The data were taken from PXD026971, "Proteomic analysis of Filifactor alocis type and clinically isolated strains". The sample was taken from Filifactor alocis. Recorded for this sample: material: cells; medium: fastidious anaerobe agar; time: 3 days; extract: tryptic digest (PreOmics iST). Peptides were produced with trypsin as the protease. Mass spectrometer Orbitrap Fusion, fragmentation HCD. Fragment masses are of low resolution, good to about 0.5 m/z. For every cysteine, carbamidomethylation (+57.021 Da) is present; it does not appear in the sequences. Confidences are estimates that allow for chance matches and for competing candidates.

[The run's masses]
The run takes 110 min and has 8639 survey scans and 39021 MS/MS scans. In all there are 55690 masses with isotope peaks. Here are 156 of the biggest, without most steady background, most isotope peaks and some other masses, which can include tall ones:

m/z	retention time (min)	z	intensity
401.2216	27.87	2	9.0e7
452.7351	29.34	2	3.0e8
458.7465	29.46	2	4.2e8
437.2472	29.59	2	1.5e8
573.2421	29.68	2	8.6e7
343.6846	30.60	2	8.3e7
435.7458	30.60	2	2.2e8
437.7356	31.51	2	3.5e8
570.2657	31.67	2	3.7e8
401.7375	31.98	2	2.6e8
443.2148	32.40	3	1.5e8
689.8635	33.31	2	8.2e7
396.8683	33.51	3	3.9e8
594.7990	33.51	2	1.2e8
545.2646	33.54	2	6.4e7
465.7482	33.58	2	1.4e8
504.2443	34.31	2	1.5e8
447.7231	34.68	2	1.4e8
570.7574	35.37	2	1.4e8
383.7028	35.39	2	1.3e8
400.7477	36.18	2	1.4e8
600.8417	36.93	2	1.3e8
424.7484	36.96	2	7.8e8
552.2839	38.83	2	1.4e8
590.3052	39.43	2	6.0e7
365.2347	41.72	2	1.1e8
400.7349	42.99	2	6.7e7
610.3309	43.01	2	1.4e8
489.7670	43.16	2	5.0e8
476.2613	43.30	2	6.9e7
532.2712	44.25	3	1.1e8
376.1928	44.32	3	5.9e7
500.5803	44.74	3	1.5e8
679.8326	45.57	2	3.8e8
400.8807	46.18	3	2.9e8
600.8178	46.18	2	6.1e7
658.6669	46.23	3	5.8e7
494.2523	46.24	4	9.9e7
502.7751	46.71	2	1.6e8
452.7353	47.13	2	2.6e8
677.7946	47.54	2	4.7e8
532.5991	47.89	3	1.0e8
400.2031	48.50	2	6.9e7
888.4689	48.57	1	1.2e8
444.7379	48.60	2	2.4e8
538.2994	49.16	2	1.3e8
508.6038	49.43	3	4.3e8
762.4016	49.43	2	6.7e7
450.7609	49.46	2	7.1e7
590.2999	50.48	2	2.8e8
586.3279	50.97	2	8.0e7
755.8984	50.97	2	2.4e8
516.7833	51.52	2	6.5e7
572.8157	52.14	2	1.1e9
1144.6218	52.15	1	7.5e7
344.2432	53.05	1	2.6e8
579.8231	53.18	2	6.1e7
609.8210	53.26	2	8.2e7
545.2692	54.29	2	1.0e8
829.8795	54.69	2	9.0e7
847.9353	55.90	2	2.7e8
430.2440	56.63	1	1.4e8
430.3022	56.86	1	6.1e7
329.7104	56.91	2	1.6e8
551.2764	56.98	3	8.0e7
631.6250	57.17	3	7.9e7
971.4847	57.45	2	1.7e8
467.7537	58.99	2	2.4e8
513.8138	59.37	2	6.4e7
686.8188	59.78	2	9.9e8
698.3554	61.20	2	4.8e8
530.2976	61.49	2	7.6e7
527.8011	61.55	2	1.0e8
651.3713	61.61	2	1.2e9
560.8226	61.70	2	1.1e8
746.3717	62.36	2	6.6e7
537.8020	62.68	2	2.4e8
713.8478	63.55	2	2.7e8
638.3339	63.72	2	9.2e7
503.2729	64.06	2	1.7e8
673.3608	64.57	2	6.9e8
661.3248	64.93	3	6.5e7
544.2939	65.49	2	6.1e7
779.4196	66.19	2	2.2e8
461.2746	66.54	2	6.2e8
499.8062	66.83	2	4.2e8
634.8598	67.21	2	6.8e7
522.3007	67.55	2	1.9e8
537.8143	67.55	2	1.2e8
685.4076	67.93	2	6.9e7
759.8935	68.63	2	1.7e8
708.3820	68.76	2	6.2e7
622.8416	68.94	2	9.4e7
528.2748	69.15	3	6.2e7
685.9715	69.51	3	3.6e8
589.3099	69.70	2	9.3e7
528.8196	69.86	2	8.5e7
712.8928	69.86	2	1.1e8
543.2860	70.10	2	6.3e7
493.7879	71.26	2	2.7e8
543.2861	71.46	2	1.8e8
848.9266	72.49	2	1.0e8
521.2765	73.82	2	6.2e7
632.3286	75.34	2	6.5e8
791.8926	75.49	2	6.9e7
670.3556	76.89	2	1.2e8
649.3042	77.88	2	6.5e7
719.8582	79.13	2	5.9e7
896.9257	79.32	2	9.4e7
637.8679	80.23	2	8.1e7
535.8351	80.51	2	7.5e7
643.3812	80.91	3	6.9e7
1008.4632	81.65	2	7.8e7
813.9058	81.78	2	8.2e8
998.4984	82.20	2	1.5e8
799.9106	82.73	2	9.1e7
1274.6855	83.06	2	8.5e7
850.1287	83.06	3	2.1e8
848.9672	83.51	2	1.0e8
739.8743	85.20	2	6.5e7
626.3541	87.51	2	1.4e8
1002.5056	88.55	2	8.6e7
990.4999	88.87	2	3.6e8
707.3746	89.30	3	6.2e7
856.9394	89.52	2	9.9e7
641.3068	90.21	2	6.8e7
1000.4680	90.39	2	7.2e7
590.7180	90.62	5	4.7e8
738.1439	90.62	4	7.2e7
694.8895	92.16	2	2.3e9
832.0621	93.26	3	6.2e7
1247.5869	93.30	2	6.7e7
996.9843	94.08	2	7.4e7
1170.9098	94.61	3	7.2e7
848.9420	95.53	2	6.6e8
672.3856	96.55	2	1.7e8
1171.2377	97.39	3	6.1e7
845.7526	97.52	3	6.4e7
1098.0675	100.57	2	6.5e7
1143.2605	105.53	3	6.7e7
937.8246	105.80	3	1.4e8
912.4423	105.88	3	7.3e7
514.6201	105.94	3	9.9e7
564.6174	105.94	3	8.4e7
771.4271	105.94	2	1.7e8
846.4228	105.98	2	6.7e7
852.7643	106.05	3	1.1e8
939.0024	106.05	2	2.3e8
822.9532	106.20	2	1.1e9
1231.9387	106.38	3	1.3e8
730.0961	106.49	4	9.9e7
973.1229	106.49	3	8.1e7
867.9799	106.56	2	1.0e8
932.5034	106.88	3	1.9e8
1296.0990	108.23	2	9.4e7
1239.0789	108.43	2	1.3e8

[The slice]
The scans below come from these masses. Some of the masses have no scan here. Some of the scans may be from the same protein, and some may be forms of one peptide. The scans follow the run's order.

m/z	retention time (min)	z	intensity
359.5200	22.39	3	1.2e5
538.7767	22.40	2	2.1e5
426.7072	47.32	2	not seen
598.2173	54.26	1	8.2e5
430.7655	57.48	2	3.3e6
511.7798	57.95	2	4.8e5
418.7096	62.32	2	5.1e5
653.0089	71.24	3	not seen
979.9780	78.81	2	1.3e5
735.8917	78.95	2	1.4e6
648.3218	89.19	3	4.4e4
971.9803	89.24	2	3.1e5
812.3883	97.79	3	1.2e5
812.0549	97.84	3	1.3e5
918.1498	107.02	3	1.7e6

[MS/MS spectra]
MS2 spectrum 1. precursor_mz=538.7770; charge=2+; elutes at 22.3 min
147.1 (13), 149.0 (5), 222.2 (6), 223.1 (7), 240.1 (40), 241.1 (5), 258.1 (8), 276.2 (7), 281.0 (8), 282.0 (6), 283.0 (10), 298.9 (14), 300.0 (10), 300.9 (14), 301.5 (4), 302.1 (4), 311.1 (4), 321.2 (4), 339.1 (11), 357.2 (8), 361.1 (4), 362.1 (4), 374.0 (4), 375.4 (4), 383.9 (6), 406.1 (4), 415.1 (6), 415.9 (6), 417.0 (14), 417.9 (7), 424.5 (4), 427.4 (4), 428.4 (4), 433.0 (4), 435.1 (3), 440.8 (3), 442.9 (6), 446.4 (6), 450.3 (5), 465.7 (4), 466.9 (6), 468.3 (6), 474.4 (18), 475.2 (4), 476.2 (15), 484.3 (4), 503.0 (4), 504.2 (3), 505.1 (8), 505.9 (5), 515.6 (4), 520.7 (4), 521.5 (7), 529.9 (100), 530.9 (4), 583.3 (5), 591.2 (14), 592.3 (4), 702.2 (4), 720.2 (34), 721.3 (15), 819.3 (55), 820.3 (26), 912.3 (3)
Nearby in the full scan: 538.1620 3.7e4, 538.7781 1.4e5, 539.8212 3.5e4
Ion assignments: 147.1 -> y1 | 276.2 -> y2 | 476.2 -> y4 | 591.2 -> y5 | 720.2 -> y6 | 819.3 -> y7 | 474.4 -> y8++ | 258.1 -> b2 | 357.2 -> b3 | 702.2 -> y6-H2O | 240.1 -> b2-H2O | 339.1 -> b3-H2O | 583.3 -> b5-H2O | 912.3 -> b8-H2O | 529.9 -> precursor-H2O++ | 592.3 -> y5 M+1 | 721.3 -> y6 M+1 | 820.3 -> y7 M+1
ID: EKVEDSLEK (prob. 99%)
Protein: Peptidase, M20/M25/M40 family (HMPREF0389_01356, D6GTB8)

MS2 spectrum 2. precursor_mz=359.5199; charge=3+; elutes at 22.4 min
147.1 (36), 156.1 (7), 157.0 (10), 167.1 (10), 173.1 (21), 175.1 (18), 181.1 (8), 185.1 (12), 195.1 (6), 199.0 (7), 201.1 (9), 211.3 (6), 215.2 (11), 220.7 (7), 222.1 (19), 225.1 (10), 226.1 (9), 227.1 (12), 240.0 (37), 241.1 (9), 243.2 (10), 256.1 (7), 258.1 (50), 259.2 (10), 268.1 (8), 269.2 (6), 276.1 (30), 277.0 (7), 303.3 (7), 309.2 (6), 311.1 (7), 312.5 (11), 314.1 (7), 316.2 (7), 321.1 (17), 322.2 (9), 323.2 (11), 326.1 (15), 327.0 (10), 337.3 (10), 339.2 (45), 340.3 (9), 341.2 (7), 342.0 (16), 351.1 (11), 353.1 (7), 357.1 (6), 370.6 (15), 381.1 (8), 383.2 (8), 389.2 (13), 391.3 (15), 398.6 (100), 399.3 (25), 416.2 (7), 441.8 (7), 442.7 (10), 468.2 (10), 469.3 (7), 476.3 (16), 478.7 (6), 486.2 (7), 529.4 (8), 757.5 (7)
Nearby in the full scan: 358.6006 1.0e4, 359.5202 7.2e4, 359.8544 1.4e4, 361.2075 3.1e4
Same neutral mass as scan 1, at another charge and at about the same time. Recurring here: that scan's b2, b3, y1, y2 and y4.
Ion assignments: 147.1 -> y1 | 276.1 -> y2 | 389.2 -> y3 | 195.1 -> y3++ | 476.3 -> y4 | 258.1 -> b2 | 357.1 -> b3 | 486.2 -> b4 | 240.0 -> b2-H2O | 339.2 -> b3-H2O | 468.2 -> b4-H2O
ID: EKVEDSLEK (prob. 99%)
Protein: Peptidase, M20/M25/M40 family (HMPREF0389_01356, D6GTB8)

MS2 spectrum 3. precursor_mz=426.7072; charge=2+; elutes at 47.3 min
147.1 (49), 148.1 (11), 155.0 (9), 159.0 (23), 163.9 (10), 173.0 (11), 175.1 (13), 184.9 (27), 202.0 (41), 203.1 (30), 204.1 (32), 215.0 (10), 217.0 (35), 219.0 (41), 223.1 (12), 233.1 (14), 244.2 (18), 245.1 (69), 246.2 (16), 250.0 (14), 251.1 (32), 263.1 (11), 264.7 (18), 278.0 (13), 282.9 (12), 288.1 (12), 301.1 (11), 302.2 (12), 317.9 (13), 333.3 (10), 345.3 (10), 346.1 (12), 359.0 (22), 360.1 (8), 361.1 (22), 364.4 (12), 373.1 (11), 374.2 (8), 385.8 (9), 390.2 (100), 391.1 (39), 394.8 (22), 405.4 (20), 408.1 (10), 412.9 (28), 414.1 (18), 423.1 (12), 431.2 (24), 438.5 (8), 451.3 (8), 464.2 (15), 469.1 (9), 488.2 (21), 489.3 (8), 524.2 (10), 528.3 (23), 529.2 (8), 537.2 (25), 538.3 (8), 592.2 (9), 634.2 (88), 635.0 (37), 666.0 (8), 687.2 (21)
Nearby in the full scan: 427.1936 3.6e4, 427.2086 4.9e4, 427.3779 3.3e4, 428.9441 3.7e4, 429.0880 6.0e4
Ion assignments: 147.1 -> y1 | 204.1 -> y2 | 390.2 -> y3 | 537.2 -> y4 | 634.2 -> y5 | 219.0 -> b2 | 373.1 -> y3-NH3 | 288.1 -> a3 | 159.0 -> imm(W) | 538.3 -> y4 M+1 | 635.0 -> y5 M+1
ID: AM[+15.9949]PFWGK (prob. 99%)
Protein: Peptidase, M20/M25/M40 family (HMPREF0389_01356, D6GTB8)

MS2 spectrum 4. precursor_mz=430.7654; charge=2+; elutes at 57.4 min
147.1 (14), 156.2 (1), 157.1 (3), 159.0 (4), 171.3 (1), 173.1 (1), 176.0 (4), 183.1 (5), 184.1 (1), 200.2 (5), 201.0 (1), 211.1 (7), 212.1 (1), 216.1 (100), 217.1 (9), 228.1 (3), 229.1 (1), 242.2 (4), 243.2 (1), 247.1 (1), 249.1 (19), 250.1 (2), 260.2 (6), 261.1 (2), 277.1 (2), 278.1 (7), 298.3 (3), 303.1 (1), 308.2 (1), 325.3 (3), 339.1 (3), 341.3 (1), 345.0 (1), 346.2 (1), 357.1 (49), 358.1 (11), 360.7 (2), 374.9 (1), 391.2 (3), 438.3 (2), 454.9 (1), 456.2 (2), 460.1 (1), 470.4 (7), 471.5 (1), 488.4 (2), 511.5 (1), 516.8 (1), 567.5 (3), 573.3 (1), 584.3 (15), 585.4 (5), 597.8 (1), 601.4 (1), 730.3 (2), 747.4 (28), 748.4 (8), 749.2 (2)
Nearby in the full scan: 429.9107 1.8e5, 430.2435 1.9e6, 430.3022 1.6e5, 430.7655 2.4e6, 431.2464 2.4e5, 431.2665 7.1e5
Ion assignments: 147.1 -> y1 | 260.2 -> y2 | 357.1 -> y3 | 470.4 -> y4 | 584.3 -> y5 | 747.4 -> y6 | 277.1 -> b2 | 391.2 -> b3 | 242.2 -> y2-H2O | 339.1 -> y3-H2O | 249.1 -> a2 | 358.1 -> y3 M+1 | 471.5 -> y4 M+1 | 585.4 -> y5 M+1 | 748.4 -> y6 M+1
ID: IYNLPLK (prob. 95%)
Protein: Peptidase, M20/M25/M40 family (HMPREF0389_01356, D6GTB8)

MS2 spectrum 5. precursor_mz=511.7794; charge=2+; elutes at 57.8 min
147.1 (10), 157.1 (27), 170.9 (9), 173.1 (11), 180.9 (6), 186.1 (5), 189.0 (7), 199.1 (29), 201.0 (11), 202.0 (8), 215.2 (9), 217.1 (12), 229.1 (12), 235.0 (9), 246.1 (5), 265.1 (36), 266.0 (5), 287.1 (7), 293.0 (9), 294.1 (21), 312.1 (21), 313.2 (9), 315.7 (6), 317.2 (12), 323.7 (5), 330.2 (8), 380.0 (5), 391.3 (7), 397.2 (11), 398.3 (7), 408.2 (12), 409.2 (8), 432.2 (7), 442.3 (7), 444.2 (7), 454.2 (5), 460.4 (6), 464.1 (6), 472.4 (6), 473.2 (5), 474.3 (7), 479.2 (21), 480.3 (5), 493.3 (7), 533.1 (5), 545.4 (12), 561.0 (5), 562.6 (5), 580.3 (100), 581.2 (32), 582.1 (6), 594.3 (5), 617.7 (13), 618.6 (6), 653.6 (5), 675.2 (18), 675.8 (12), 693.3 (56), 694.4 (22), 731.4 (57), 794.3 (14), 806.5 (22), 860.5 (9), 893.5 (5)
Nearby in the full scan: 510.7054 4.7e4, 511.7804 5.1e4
Ion assignments: 147.1 -> y1 | 294.1 -> y2 | 408.2 -> y3 | 479.2 -> y4 | 580.3 -> y5 | 693.3 -> y6 | 806.5 -> y7 | 893.5 -> y8 | 217.1 -> b2 | 330.2 -> b3 | 391.3 -> y3-NH3 | 199.1 -> b2-H2O | 312.1 -> b3-H2O | 189.0 -> a2 | 480.3 -> y4 M+1 | 581.2 -> y5 M+1 | 694.4 -> y6 M+1
ID: ESLITANFK (prob. 99%)
Protein: Peptidase, M20/M25/M40 family (HMPREF0389_01356, D6GTB8)

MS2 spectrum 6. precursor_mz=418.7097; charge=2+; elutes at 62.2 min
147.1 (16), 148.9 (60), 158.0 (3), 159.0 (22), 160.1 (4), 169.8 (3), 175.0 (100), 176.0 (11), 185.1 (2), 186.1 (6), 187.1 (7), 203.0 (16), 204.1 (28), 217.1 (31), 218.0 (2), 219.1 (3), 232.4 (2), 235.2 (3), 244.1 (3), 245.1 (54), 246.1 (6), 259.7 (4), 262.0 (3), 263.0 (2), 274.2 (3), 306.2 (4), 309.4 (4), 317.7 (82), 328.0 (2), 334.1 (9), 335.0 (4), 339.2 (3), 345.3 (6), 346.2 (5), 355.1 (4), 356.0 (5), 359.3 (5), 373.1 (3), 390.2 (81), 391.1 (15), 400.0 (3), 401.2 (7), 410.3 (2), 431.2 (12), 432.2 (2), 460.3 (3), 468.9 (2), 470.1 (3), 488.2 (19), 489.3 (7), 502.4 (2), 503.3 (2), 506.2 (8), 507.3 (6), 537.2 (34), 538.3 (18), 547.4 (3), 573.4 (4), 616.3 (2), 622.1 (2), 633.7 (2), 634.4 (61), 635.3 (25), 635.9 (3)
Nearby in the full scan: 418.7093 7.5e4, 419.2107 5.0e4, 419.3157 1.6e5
Against scan 3, the neutral mass is about 16.00 Da lighter. Recurring here: that scan's y1, y2, y3, y4 and y5. Moved by the same mass: that scan's b2 to 203.0.
Ion assignments: 147.1 -> y1 | 204.1 -> y2 | 390.2 -> y3 | 537.2 -> y4 | 634.4 -> y5 | 317.7 -> y5++ | 203.0 -> b2 | 373.1 -> y3-NH3 | 185.1 -> b2-H2O | 175.0 -> a2 | 159.0 -> imm(W) | 391.1 -> y3 M+1 | 635.3 -> y5 M+1
ID: AMPFWGK (prob. 99%)
Protein: Peptidase, M20/M25/M40 family (HMPREF0389_01356, D6GTB8)

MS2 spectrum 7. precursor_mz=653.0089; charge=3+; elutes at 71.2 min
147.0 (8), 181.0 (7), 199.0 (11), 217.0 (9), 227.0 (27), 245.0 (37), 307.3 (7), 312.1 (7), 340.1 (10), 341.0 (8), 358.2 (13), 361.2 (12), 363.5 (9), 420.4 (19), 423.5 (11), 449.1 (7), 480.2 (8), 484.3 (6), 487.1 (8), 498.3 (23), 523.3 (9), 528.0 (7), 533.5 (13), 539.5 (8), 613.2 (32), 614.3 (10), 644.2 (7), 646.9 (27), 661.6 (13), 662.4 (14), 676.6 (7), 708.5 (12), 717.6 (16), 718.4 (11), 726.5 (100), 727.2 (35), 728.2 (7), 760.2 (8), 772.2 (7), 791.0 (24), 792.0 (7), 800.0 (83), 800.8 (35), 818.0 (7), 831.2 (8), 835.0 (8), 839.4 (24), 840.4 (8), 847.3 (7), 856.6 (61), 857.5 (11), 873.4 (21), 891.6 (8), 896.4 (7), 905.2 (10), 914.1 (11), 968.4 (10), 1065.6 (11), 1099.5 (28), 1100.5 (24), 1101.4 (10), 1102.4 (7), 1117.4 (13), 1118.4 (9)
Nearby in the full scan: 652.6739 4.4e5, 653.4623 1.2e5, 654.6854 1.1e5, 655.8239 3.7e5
Ion assignments: 147.0 -> y1 | 361.2 -> y3 | 498.3 -> y4 | 613.2 -> y5 | 307.3 -> y5++ | 839.4 -> y7 | 420.4 -> y7++ | 968.4 -> y8 | 1065.6 -> y9 | 533.5 -> y9++ | 800.0 -> y13++ | 856.6 -> y14++ | 914.1 -> y15++ | 245.0 -> b2 | 358.2 -> b3 | 891.6 -> b7 | 1117.4 -> b9 | 480.2 -> y4-H2O | 791.0 -> y13-H2O++ | 227.0 -> b2-H2O | 340.1 -> b3-H2O | 487.1 -> b4-H2O | 772.2 -> b6-H2O | 873.4 -> b7-H2O | 1099.5 -> b9-H2O | 896.4 -> b15-H2O++ | 217.0 -> a2 | 726.5 -> y6 or y12++ | 646.9 -> precursor-H2O+++ | 614.3 -> y5 M+1 | 840.4 -> y7 M+1 | 1100.5 -> b9-H2O M+1 | 1118.4 -> b9 M+1
ID: EDLFERTPEILDHTIK at M+1 (prob. 99%)
Protein: Peptidase, M20/M25/M40 family (HMPREF0389_01356, D6GTB8)

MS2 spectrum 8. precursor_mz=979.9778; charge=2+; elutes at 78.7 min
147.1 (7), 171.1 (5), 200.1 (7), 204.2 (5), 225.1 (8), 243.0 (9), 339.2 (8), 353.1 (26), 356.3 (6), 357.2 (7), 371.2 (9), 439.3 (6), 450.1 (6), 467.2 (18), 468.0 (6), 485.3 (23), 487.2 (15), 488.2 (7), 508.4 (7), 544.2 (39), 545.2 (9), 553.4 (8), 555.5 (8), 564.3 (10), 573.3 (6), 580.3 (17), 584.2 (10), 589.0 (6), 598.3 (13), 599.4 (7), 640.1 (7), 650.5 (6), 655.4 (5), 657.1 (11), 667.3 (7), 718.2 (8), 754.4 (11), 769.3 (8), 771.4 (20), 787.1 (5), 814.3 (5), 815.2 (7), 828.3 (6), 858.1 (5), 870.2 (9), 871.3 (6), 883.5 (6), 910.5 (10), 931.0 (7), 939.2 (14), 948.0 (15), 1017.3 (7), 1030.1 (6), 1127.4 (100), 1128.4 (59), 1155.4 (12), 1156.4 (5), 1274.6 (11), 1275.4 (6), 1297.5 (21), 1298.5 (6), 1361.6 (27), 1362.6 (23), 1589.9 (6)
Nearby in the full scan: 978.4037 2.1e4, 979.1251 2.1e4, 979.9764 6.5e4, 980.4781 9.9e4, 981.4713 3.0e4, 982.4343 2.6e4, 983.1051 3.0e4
Ion assignments: 147.1 -> y1 | 204.2 -> y2 | 487.2 -> y4 | 544.2 -> y5 | 771.4 -> y7 | 1127.4 -> y10 | 564.3 -> y10++ | 1274.6 -> y11 | 1361.6 -> y12 | 243.0 -> b2 | 371.2 -> b3 | 485.3 -> b4 | 598.3 -> b5 | 754.4 -> y7-NH3 | 225.1 -> b2-H2O | 353.1 -> b3-H2O | 467.2 -> b4-H2O | 580.3 -> b5-H2O | 667.3 -> b6-H2O | 814.3 -> b7-H2O | 815.2 -> b7-NH3 | 545.2 -> y5 M+1 | 599.4 -> b5 M+1 | 1128.4 -> y10 M+1 | 1275.4 -> y11 M+1 | 1362.6 -> y12 M+1
ID: ELQNISM[+15.9949]PCVNIGPWGK (prob. 99%)
Protein: Peptidase, M20/M25/M40 family (HMPREF0389_01356, D6GTB8)

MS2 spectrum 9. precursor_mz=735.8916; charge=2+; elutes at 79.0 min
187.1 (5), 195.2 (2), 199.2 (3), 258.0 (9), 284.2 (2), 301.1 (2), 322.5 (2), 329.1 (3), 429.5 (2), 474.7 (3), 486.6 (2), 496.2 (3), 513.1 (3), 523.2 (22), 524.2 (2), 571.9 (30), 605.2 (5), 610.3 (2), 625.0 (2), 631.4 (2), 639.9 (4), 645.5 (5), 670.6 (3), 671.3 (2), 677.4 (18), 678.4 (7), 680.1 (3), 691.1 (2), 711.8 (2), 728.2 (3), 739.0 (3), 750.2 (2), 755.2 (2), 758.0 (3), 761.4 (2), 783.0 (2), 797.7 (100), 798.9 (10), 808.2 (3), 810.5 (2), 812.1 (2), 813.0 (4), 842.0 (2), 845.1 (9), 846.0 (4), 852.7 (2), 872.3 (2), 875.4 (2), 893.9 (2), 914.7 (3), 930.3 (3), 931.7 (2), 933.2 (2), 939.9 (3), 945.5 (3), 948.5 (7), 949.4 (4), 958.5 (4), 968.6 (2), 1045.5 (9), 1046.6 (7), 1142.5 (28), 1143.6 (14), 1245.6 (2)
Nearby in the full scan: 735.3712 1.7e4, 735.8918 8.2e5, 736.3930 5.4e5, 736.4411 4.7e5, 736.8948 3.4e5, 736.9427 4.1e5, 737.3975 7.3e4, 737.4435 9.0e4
Ion assignments: 948.5 -> y7 | 474.7 -> y7++ | 1045.5 -> y8 | 1142.5 -> y9 | 571.9 -> y9++ | 187.1 -> b2 | 258.0 -> b3 | 329.1 -> b4 | 523.2 -> b6 | 301.1 -> a4 | 524.2 -> b6 M+1 | 949.4 -> y7 M+1 | 1046.6 -> y8 M+1 | 1143.6 -> y9 M+1
ID: GEAAPPPTWLYLR (prob. 99%)
Protein: Peptidase, M20/M25/M40 family (HMPREF0389_01356, D6GTB8)

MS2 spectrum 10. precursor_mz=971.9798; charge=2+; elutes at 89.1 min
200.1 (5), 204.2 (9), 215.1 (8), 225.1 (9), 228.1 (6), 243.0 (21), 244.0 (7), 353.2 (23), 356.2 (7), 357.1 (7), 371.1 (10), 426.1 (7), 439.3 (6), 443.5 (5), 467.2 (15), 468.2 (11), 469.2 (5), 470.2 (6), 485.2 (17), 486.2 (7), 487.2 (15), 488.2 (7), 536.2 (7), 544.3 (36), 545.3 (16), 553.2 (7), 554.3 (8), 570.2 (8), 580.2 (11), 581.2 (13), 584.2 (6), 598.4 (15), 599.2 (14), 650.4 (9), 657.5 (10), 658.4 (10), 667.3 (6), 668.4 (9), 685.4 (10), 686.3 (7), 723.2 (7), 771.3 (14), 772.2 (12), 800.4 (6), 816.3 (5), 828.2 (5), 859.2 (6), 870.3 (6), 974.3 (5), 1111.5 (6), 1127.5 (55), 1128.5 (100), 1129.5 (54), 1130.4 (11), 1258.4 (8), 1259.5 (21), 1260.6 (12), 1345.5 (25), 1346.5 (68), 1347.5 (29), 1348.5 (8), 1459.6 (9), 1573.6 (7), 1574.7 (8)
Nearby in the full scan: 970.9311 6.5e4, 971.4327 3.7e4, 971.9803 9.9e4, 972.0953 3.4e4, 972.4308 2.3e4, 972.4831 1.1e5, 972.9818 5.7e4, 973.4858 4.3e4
Compared with scan 8, this peptide measures about 16.00 Da lighter. The peaks in common include that scan's b3, b4, b5, y2, y4, y5, y7 and y10. Moved by the same mass: scan 8's y12 to 1345.5.
Ion assignments: 204.2 -> y2 | 487.2 -> y4 | 544.3 -> y5 | 657.5 -> y6 | 771.3 -> y7 | 870.3 -> y8 | 1127.5 -> y10 | 1345.5 -> y12 | 243.0 -> b2 | 371.1 -> b3 | 485.2 -> b4 | 598.4 -> b5 | 685.4 -> b6 | 816.3 -> b7 | 470.2 -> y4-NH3 | 225.1 -> b2-H2O | 353.2 -> b3-H2O | 467.2 -> b4-H2O | 580.2 -> b5-H2O | 581.2 -> b5-NH3 | 667.3 -> b6-H2O | 668.4 -> b6-NH3 | 215.1 -> a2 | 570.2 -> a5 | 486.2 -> b4 M+1 | 545.3 -> y5 M+1
ID: ELQNISMPCVNIGPWGK (prob. 99%)
Protein: Peptidase, M20/M25/M40 family (HMPREF0389_01356, D6GTB8)

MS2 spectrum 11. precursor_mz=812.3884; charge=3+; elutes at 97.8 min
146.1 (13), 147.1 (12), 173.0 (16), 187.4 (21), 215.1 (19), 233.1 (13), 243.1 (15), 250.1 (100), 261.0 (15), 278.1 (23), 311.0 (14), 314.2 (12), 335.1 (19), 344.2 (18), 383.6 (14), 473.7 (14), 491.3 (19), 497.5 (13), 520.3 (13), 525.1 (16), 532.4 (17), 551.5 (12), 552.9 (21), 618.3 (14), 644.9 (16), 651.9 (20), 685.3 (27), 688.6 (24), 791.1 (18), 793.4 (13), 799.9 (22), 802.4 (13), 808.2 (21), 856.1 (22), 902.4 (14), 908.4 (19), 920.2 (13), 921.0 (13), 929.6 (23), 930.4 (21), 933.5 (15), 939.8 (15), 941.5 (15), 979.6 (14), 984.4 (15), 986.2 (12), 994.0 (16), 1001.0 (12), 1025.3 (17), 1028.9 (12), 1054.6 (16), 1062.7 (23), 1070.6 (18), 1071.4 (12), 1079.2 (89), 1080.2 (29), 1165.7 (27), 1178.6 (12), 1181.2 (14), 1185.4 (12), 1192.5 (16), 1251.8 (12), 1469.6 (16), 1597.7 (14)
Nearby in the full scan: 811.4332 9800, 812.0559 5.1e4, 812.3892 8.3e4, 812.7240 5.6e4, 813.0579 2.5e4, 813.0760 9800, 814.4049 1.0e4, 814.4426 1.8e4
Ion assignments: 551.5 -> y4 | 793.4 -> y6 | 1054.6 -> y8 | 1469.6 -> y11 | 1597.7 -> y12 | 856.1 -> y13++ | 929.6 -> y14++ | 1079.2 -> y17++ | 278.1 -> b2 | 335.1 -> b3 | 261.0 -> b2-NH3 | 933.5 -> b15-H2O++ | 250.1 -> a2
ID: NYGNQFIQDYHNFLEQLYK at M+1 (prob. 98%)
Protein: Peptidase, M20/M25/M40 family (HMPREF0389_01356, D6GTB8)

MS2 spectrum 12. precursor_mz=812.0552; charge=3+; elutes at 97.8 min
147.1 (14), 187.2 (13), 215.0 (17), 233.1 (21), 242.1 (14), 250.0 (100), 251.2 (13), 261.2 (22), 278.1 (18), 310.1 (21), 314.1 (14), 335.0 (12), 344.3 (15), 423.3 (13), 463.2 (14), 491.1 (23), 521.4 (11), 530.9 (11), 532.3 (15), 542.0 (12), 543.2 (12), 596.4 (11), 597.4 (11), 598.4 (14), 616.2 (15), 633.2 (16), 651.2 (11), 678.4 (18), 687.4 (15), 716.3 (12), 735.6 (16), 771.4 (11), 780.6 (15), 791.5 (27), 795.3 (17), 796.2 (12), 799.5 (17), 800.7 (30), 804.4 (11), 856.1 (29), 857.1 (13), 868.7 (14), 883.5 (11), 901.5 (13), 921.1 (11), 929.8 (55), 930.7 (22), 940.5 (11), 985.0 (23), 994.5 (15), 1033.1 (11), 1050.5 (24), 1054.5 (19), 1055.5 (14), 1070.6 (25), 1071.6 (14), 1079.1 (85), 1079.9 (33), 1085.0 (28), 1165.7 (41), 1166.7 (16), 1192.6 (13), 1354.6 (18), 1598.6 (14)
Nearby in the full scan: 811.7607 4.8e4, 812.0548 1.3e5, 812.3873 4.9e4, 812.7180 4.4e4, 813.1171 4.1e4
Ion assignments: 147.1 -> y1 | 310.1 -> y2 | 423.3 -> y3 | 940.5 -> y7 | 1054.5 -> y8 | 596.4 -> y9++ | 1354.6 -> y10 | 735.6 -> y11++ | 799.5 -> y12++ | 856.1 -> y13++ | 929.8 -> y14++ | 1050.5 -> y16++ | 1079.1 -> y17++ | 278.1 -> b2 | 335.0 -> b3 | 250.0 -> a2 | 1055.5 -> y8 M+1
ID: NYGNQFIQDYHNFLEQLYK (prob. 99%)
Protein: Peptidase, M20/M25/M40 family (HMPREF0389_01356, D6GTB8)

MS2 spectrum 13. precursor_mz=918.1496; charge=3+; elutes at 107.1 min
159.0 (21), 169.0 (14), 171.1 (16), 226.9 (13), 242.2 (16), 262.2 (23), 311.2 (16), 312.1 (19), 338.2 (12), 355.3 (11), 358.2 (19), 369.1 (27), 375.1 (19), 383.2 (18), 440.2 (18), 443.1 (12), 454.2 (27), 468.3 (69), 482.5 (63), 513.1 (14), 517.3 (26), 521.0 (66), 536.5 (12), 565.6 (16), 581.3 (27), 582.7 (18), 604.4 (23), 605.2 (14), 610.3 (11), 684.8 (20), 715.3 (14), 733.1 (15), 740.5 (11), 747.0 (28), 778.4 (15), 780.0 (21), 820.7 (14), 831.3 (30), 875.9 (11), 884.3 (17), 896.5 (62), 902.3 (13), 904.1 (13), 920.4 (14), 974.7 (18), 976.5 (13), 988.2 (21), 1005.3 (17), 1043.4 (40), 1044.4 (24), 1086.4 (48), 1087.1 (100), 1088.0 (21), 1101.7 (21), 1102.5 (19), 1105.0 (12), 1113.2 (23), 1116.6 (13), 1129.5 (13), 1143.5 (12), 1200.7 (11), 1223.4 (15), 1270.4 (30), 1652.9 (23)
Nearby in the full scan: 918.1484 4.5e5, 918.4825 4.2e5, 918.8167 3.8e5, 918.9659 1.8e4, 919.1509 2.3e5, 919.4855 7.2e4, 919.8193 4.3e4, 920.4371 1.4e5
Ion assignments: 262.2 -> y2 | 604.4 -> y5 | 896.5 -> y7 | 1043.4 -> y8 | 1270.4 -> y10 | 1086.4 -> y18++ | 312.1 -> b3 | 369.1 -> b4 | 482.5 -> b5 | 581.3 -> b6 | 1101.7 -> b10 | 715.3 -> y6-H2O | 171.1 -> a2 | 733.1 -> b14-H2O++ or y6 | 1044.4 -> y8 M+1 | 1102.5 -> b10 M+1
ID: VVIGLVPPYYPNVANLFYENLDDK (prob. 90%)
Protein: Peptidase, M20/M25/M40 family (HMPREF0389_01356, D6GTB8)

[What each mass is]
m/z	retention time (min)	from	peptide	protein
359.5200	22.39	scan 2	EKVEDSLEK	Peptidase, M20/M25/M40 family (D6GTB8)
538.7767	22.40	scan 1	EKVEDSLEK	Peptidase, M20/M25/M40 family (D6GTB8)
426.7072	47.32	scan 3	AM[+15.9949]PFWGK	Peptidase, M20/M25/M40 family (D6GTB8)
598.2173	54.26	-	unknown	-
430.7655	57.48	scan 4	IYNLPLK	Peptidase, M20/M25/M40 family (D6GTB8)
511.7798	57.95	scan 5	ESLITANFK	Peptidase, M20/M25/M40 family (D6GTB8)
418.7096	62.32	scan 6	AMPFWGK	Peptidase, M20/M25/M40 family (D6GTB8)
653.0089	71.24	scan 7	EDLFERTPEILDHTIK at M+1	Peptidase, M20/M25/M40 family (D6GTB8)
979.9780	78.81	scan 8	ELQNISM[+15.9949]PCVNIGPWGK	Peptidase, M20/M25/M40 family (D6GTB8)
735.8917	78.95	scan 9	GEAAPPPTWLYLR	Peptidase, M20/M25/M40 family (D6GTB8)
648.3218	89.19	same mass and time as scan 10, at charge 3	ELQNISMPCVNIGPWGK	Peptidase, M20/M25/M40 family (D6GTB8)
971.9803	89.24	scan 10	ELQNISMPCVNIGPWGK	Peptidase, M20/M25/M40 family (D6GTB8)
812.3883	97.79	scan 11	NYGNQFIQDYHNFLEQLYK at M+1	Peptidase, M20/M25/M40 family (D6GTB8)
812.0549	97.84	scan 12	NYGNQFIQDYHNFLEQLYK	Peptidase, M20/M25/M40 family (D6GTB8)
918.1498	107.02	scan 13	VVIGLVPPYYPNVANLFYENLDDK	Peptidase, M20/M25/M40 family (D6GTB8)

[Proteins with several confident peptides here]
- Scans 1, 2, 3, 4, 5, 6, 7, 8, 9, 10, 11, 12 and 13: 9 peptides of Peptidase, M20/M25/M40 family (HMPREF0389_01356, D6GTB8). These scans cover residues 265-277, 363-381, 388-396, 412-435, 476-515 and 527-542 of its 546 residues.